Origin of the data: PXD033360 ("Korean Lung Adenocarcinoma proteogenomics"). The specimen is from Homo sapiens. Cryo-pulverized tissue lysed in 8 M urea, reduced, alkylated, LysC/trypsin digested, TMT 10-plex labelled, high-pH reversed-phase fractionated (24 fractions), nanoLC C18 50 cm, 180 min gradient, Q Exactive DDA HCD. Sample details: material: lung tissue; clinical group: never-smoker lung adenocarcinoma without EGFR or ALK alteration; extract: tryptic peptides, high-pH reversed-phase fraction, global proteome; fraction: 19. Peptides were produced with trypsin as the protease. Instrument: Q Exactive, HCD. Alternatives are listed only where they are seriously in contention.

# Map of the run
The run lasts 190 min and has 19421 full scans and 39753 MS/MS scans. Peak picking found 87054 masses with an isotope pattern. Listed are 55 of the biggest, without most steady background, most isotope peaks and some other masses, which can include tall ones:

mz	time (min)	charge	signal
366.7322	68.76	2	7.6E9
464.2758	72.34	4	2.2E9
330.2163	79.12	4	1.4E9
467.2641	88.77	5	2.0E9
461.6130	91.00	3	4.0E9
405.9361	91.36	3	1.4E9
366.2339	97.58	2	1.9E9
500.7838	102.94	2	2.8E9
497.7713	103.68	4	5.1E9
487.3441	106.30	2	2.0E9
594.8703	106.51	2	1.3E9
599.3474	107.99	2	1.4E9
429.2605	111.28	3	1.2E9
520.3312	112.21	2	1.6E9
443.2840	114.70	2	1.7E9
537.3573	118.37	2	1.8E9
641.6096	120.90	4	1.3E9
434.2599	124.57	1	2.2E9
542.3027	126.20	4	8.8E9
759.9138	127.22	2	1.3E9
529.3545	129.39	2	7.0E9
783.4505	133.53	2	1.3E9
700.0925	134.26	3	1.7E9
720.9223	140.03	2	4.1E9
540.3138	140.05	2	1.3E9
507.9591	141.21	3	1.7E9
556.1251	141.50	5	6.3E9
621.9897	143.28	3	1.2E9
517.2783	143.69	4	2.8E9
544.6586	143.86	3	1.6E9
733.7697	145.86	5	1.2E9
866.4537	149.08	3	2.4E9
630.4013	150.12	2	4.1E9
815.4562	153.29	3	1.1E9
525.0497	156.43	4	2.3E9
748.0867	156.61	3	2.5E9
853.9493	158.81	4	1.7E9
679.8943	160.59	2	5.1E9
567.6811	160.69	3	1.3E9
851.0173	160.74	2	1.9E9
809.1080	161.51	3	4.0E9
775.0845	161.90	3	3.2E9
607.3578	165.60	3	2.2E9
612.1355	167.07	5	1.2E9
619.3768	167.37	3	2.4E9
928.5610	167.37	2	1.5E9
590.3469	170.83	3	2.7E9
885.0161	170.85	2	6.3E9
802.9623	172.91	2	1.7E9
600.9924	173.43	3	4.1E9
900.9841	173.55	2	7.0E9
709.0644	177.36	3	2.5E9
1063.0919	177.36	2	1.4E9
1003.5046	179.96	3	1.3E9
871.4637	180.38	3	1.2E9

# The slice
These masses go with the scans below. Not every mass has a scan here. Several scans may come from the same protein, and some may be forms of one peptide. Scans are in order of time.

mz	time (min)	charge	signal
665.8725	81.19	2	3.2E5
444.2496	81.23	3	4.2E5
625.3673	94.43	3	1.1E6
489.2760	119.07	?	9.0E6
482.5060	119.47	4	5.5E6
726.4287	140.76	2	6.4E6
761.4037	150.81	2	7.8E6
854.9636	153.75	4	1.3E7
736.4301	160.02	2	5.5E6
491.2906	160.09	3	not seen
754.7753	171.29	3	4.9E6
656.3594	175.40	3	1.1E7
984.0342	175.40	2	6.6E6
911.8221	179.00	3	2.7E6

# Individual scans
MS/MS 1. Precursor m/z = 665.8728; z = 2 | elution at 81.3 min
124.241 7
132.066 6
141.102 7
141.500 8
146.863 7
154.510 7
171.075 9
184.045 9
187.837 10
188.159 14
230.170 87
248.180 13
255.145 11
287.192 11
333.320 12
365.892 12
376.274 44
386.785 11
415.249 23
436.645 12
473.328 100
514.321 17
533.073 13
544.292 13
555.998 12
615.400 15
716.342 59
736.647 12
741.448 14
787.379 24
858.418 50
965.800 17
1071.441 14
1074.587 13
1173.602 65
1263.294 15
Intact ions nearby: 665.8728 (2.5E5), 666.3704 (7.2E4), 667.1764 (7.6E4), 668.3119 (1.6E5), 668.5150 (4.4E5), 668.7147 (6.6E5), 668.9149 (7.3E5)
Assignment: (+229.16)-GQEGDAAPK(+229.16) [0.99]
From: Periaxin (PRX, Q9BXM0)
Fragment annotation:
ion	m/z
y2	473.33
intact tag	230.17
b5	716.34
b7	858.42
y1	376.27
b6	787.38
b2	415.25
y4	615.40
b3	544.29
b1	287.19

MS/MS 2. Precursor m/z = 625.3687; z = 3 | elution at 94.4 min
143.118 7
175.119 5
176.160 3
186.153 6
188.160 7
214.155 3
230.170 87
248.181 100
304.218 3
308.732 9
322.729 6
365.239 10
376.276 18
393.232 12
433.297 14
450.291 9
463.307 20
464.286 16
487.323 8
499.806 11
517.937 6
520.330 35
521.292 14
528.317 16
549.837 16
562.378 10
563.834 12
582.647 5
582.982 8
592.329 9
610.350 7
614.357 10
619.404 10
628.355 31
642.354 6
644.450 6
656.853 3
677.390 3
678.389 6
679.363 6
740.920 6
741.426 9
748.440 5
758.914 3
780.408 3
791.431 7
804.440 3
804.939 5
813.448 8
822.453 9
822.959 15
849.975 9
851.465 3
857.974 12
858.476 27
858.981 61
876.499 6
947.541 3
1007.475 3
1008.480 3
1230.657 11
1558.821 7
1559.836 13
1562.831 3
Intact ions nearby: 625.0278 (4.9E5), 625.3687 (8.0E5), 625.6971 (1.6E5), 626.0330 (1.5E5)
Assignment: (+229.16)-GK(+229.16)PGEAGAEVSGK(+229.16) [0.99]
From: Periaxin (PRX, Q9BXM0)
Fragment annotation:
ion	m/z
intact tag	230.17
y3	520.33
b9++	628.36
y1	376.28
b5++	464.29
b7++	528.32
y2	433.30
b8++	563.83
b6++	499.81
y11	1230.66
y4	619.40
b12-H2O++ isotope	741.43
b2++	322.73
y7	876.50
b12-H2O++	740.92
b2	644.45
y5	748.44
y8	947.54

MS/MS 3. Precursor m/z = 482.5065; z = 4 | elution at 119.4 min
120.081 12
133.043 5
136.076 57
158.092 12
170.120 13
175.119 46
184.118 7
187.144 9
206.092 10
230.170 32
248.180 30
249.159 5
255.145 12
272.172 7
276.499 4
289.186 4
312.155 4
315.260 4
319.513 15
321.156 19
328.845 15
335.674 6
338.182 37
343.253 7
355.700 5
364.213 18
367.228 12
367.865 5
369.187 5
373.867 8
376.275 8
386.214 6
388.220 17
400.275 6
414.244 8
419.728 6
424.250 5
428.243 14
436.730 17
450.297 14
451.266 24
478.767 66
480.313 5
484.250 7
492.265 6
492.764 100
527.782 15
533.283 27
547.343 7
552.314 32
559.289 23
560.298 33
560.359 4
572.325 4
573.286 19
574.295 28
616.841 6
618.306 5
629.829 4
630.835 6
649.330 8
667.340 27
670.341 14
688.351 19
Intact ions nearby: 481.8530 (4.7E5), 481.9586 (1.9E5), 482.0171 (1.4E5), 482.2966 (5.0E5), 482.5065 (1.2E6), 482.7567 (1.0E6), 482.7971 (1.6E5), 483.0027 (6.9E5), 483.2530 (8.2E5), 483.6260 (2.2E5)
Assignment: (+229.16)-HGFRQEYLDTLYR [0.99]
From: Eukaryotic translation initiation factor 3 subunit E (EIF3E, P60228)
Fragment annotation:
ion	m/z
b6++	492.76
imm Y	136.08
y1	175.12
y2	338.18
intact tag	230.17
y4	552.31
b7++	574.30
y5	667.34
y3	451.27
b9++	688.35
y2-NH3	321.16
b4++	364.21
b6+++	328.85
b5++	428.24
y10-NH3++	670.34
imm F	120.08
b1	367.23
y1-NH3	158.09
y5-H2O	649.33
b1++	184.12
b6-NH3++	484.25
b8++	630.84
b5-NH3++	419.73
b4-NH3++	355.70
b2	424.25

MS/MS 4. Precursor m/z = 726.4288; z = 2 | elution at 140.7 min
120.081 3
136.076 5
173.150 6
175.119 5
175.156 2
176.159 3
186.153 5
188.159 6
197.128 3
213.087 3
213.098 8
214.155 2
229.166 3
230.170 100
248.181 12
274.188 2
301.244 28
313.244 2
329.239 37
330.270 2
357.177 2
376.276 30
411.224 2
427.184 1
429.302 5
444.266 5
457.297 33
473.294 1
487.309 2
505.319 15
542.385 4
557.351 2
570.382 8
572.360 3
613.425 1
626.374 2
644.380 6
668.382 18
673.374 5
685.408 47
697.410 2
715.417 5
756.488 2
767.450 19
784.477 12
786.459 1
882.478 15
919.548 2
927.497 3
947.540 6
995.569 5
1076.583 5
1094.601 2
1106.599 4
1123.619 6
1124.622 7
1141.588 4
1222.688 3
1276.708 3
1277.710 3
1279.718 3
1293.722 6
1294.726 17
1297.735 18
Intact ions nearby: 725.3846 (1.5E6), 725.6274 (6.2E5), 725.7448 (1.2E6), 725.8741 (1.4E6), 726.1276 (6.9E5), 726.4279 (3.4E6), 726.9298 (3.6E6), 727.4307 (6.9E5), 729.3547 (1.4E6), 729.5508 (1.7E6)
Assignment: (+229.16)-VQIDVYEK(+229.16) [0.99]
From: Prenylcysteine oxidase 1-like (PCYOX1L, Q8NBM8)
Fragment annotation:
ion	m/z
intact tag	230.17
b4	685.41
b1	329.24
b2	457.30
y1	376.28
a1	301.24
y4	767.45
y3	668.38
y5	882.48
y2	505.32
b5	784.48
b3	570.38
y7 isotope	1124.62
b6	947.54
y7	1123.62
imm Y	136.08
y6	995.57
b7	1076.58
a2	429.30
y7-NH3	1106.60
a3	542.39
internal QID	357.18
y2-H2O	487.31
a6	919.55

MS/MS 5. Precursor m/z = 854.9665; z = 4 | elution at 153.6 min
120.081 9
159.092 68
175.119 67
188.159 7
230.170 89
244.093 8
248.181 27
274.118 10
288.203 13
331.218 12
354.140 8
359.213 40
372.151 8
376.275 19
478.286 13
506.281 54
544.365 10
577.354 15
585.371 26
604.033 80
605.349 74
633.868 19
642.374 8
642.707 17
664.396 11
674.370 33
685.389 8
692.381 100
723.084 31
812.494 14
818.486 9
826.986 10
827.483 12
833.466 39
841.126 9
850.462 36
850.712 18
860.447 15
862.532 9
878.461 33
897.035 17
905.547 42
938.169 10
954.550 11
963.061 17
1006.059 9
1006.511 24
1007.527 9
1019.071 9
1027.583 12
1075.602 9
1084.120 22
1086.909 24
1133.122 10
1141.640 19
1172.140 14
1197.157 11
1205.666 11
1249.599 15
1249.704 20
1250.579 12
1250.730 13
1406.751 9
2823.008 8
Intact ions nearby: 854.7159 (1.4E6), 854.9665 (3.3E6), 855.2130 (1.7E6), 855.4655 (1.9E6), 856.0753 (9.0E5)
Assignment: (+229.16)-EFVSWQQDLEDSVK(+229.16)PTQQARPTVIR isolated at M+1 [0.99]
From: 5'-AMP-activated protein kinase subunit beta-2 (PRKAB2, O43741)
Fragment annotation:
ion	m/z
b4	692.38
intact tag	230.17
y14+++	604.03
b3	605.35
imm W	159.09
y1	175.12
b2	506.28
y14++	905.55
b1	359.21
p-NH3++++	850.46
b5	878.46
b4-H2O	674.37
y17+++	723.08
y5	585.37
b6	1006.51
y17++	1084.12
y11-NH3	1249.70
y11++	633.87
y18++	1141.64
p-NH3++++ isotope	850.71
y14-NH3++	897.04
y15+++ isotope	642.71
y15++	963.06
a3	577.35
b8	1249.60
b5-H2O	860.45
y2	288.20
a2	478.29
a1	331.22
y16++	1027.58
y19++	1205.67
y19-NH3++	1197.16
y15-NH3++	954.55
y18-NH3++	1133.12
internal SW	274.12
internal SVK(+229.16)	544.37
y16-NH3++	1019.07
y17-NH3++	1075.60
imm F	120.08
y15+++	642.37
internal QD	244.09
y16+++	685.39
internal QQD	372.15

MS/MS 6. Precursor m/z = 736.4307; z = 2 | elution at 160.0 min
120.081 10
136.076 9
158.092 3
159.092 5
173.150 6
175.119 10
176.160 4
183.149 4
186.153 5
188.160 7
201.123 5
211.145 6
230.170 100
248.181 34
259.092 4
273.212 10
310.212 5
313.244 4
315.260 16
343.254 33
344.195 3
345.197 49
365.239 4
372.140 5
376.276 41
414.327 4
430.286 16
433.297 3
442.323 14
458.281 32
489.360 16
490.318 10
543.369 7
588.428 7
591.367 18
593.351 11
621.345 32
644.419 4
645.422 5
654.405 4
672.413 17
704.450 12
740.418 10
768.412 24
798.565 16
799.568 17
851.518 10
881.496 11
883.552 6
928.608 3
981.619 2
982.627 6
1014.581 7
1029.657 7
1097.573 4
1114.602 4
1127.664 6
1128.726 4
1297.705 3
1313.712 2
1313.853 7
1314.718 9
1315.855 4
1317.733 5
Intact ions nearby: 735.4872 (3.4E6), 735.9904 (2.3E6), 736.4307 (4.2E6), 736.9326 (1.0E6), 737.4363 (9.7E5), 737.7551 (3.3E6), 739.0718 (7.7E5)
Assignment: (+229.16)-DLYFLTNK(+229.16) [0.99]
From: Protein EFR3 homolog A (EFR3A, Q14156)
Fragment annotation:
ion	m/z
intact tag	230.17
b1	345.20
y1	376.28
b2	458.28
b3	621.35
b4	768.41
y3	591.37
a2	430.29
y4	704.45
b5	881.50
a3	593.35
y2	490.32
imm F	120.08
y5	851.52
a4	740.42
imm Y	136.08
y6	1014.58
y7	1127.66
Probable co-eluting peptide: (+229.16)-LVTEPLVLK(+229.16) (2+), giving b2 442.32, y2 489.36, b3 543.37, y3 588.43, b4 672.41, y5 798.57, b7 981.62

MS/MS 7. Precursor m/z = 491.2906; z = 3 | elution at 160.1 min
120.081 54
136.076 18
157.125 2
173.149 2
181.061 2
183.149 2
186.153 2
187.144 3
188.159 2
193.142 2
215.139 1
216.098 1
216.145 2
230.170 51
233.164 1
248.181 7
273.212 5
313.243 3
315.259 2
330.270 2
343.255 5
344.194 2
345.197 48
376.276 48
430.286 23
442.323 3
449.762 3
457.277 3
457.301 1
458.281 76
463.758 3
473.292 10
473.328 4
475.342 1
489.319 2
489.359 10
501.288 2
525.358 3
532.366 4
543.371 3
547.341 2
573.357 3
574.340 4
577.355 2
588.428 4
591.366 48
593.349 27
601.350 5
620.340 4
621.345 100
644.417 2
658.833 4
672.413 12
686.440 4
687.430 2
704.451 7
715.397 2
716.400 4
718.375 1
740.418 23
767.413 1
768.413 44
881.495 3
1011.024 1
Same neutral mass as scan 6, at another charge and at about the same time. The peaks in common include scan 6's b1, b2, b3, b4, b5, y1, y3 and y4.
Assignment: (+229.16)-DLYFLTNK(+229.16) [0.98]
From: Protein EFR3 homolog A (EFR3A, Q14156)
Fragment annotation:
ion	m/z
b3	621.35
b2	458.28
imm F	120.08
intact tag	230.17
y3	591.37
y1	376.28
b1	345.20
b4	768.41
a3	593.35
a4	740.42
a2	430.29
imm Y	136.08
y2-NH3	473.29
y4	704.45
y3-NH3	574.34
y4-H2O	686.44
internal LT-CO	187.14
b5	881.50
y3-H2O	573.36
y4-NH3	687.43
internal LT	215.14
internal TN	216.10

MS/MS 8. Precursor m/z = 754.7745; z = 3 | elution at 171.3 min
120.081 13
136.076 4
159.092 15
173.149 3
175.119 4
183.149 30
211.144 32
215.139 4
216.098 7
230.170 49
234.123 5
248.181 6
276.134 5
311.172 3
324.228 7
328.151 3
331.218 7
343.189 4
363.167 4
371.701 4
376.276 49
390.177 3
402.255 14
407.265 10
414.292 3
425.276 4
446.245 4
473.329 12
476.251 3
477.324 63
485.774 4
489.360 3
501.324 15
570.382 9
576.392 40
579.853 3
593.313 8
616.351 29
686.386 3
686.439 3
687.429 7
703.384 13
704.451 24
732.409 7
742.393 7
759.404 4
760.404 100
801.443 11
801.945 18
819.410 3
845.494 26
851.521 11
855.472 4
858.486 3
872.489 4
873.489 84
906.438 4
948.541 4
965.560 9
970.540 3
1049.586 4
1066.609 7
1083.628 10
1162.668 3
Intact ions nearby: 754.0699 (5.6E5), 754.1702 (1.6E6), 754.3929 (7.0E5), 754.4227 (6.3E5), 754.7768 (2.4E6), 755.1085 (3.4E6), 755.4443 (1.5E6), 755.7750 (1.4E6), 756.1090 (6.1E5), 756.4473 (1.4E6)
Assignment: (+229.16)-TAVDSGIPLLTNFQVTK(+229.16) [0.99]
From: Carbamoyl-phosphate synthase [ammonia], mitochondrial (CPS1, P31327)
Fragment annotation:
ion	m/z
b6	760.40
b7	873.49
y2	477.32
intact tag	230.17
y1	376.28
y3	576.39
internal IP	211.14
internal IP-CO	183.15
b4	616.35
a7	845.49
y4	704.45
b3	501.32
b2	402.26
imm F	120.08
b5	703.38
a3	473.33
y5	851.52
b9	1083.63
y6	965.56
b6-H2O	742.39
b1	331.22
internal IPL	324.23
a6	732.41
y4-NH3	687.43
y7	1066.61
internal TN	216.10
internal FQ	276.13
internal TNF	363.17
b7-H2O	855.47
y7-NH3	1049.59
y6-NH3	948.54
internal LT	215.14
internal PLLT	425.28
y14-H2O++	872.49
y8-NH3	1162.67
internal PLLTNF	686.39
b8	970.54
internal NFQ	390.18
internal LTNF	476.25
y4-H2O	686.44

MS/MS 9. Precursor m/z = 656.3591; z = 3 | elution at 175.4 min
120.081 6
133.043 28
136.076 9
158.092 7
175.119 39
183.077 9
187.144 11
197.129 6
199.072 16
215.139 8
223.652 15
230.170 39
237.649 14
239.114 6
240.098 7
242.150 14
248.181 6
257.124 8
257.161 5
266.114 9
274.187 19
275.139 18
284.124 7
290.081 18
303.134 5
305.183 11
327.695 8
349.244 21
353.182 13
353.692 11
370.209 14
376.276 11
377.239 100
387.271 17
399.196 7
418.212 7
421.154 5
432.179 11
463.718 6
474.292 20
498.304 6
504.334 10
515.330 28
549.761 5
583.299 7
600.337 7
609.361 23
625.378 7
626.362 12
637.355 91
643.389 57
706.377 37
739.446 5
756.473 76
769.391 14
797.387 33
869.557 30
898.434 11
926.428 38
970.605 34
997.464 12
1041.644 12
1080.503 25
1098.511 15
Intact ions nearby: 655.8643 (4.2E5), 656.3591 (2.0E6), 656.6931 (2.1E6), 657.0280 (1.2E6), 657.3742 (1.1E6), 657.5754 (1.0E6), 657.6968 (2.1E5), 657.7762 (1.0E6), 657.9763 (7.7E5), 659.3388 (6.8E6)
Assignment: (+229.16)-FPYC(+57.02)EATLLQQLVR [0.99]
From: Ankyrin repeat and MYND domain-containing protein 2 (ANKMY2, Q8IV38)
Fragment annotation:
ion	m/z
b1	377.24
b3	637.36
y6	756.47
y5	643.39
intact tag	230.17
y1	175.12
b5	926.43
y8	970.61
b4	797.39
y7	869.56
imm C(cam)	133.04
y4	515.33
b7-H2O	1080.50
a3	609.36
a1	349.24
b2	474.29
y2	274.19
internal C(+57.02)E	290.08
y3	387.27
b7	1098.51
a4	769.39
internal LQ	242.15
internal LQQ	370.21
b6	997.46
y5-NH3	626.36
y9	1041.64
internal TL-CO	187.14
a5	898.43
imm Y	136.08
internal QQ	257.12
internal TL	215.14
y1-NH3	158.09
y4-NH3	498.30
internal TL-H2O	197.13
imm F	120.08
internal PYC(+57.02)	421.15
y2-NH3	257.16
y6-NH3	739.45

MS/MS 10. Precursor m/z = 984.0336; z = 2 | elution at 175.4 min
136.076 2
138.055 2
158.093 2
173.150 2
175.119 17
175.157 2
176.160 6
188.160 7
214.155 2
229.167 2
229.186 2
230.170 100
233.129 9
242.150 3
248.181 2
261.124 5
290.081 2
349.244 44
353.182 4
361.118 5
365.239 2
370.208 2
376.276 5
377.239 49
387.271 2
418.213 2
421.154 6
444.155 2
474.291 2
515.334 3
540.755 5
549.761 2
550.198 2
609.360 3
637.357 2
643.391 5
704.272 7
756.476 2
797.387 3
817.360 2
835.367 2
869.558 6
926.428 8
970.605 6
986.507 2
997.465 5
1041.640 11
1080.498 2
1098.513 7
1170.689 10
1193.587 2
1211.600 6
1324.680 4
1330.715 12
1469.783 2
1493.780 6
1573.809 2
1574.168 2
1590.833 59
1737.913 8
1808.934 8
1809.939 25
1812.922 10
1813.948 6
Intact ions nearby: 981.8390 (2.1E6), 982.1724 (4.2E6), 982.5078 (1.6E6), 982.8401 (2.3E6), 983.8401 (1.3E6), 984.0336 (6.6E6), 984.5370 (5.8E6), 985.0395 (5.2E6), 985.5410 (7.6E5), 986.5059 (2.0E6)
The same neutral mass as scan 9, in a different charge state and at about the same time. The peaks in common include that scan's y1, y3, y4, y5, y6, y7, y8 and y9.
Assignment: (+229.16)-FPYC(+57.02)EATLLQQLVR [0.99]
From: Ankyrin repeat and MYND domain-containing protein 2 (ANKMY2, Q8IV38)
Fragment annotation:
ion	m/z
intact tag	230.17
y13	1590.83
b1	377.24
a1	349.24
y1	175.12
y11	1330.72
y9	1041.64
y10	1170.69
internal PY-CO	233.13
b5	926.43
b7	1098.51
y12	1493.78
y8	970.61
internal PYC(+57.02)	421.15
y7	869.56
b8	1211.60
y5	643.39
internal PY	261.12
b6	997.47
internal C(+57.02)EA	361.12
b9	1324.68
a3	609.36
b4	797.39
y4	515.33
internal LQ	242.15
imm Y	136.08
b7-H2O	1080.50
internal LQQ	370.21
b3	637.36
y3	387.27
internal PYC(+57.02)E	550.20
y13-NH3	1573.81
b8-H2O	1193.59
y6	756.48
y1-NH3	158.09
b2	474.29
internal C(+57.02)E	290.08
internal LQ-CO	214.16

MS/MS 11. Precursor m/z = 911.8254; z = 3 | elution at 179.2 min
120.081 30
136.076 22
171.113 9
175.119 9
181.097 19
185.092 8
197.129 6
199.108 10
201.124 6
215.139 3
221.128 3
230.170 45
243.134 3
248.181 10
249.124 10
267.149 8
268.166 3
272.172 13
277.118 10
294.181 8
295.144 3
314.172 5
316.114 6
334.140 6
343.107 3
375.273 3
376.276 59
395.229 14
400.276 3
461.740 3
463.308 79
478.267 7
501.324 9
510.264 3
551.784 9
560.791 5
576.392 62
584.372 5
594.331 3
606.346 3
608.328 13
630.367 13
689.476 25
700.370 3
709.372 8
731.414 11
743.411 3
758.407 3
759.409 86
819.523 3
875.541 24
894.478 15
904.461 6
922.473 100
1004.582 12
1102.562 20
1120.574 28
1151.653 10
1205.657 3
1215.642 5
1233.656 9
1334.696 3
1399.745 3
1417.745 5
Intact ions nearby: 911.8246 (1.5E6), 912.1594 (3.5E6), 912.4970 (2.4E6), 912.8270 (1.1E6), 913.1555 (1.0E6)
Assignment: (+229.16)-GLTEEYPTLTTFFEGEIISK(+229.16) [0.99]
From: Glucose-induced degradation protein 4 homolog (GID4, Q8IVV7)
Fragment annotation:
ion	m/z
b6	922.47
b5	759.41
y2	463.31
y3	576.39
y1	376.28
intact tag	230.17
imm F	120.08
b8	1120.57
y4	689.48
y6	875.54
imm Y	136.08
b8-H2O	1102.56
internal PT-H2O	181.10
a6	894.48
b4	630.37
y7	1004.58
a5	731.41
y8	1151.65
internal FE	277.12
internal PT	199.11
internal TF	249.12
b3	501.32
b9	1233.66
internal PT-CO	171.11
internal FF-CO	267.15
internal LT-H2O	197.13
internal FEG	334.14
b6-H2O	904.46
internal EGE	316.11
internal IS	201.12
b9-H2O	1215.64
b11-H2O	1417.75
b2	400.28
internal EI	243.13
internal FF	295.14
b10	1334.70
internal TF-CO	221.13
internal LT	215.14
a9	1205.66

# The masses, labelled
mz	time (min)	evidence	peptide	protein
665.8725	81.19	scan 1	(+229.16)-GQEGDAAPK(+229.16)	PRX
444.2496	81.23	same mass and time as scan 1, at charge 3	(+229.16)-GQEGDAAPK(+229.16)	PRX
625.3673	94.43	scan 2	(+229.16)-GK(+229.16)PGEAGAEVSGK(+229.16)	PRX
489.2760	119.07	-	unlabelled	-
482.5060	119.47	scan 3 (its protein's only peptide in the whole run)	(+229.16)-HGFRQEYLDTLYR	EIF3E (rests on one peptide)
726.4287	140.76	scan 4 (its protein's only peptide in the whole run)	(+229.16)-VQIDVYEK(+229.16)	PCYOX1L (rests on one peptide)
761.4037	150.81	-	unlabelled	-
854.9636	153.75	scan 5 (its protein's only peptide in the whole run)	(+229.16)-EFVSWQQDLEDSVK(+229.16)PTQQARPTVIR isolated at M+1	PRKAB2 (rests on one peptide)
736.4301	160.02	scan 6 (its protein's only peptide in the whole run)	(+229.16)-DLYFLTNK(+229.16)	EFR3A (rests on one peptide)
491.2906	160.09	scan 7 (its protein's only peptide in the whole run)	(+229.16)-DLYFLTNK(+229.16)	EFR3A (rests on one peptide)
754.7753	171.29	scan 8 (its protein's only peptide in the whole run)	(+229.16)-TAVDSGIPLLTNFQVTK(+229.16)	CPS1 (rests on one peptide)
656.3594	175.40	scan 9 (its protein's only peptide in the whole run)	(+229.16)-FPYC(+57.02)EATLLQQLVR	ANKMY2 (rests on one peptide)
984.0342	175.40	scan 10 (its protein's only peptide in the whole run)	(+229.16)-FPYC(+57.02)EATLLQQLVR	ANKMY2 (rests on one peptide)
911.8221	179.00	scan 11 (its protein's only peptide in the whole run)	(+229.16)-GLTEEYPTLTTFFEGEIISK(+229.16)	GID4 (rests on one peptide)

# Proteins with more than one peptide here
- Scans 1 and 2: 2 peptides of Periaxin (PRX, Q9BXM0). These scans cover residues 818-830 and 1392-1400 of its 1461 residues.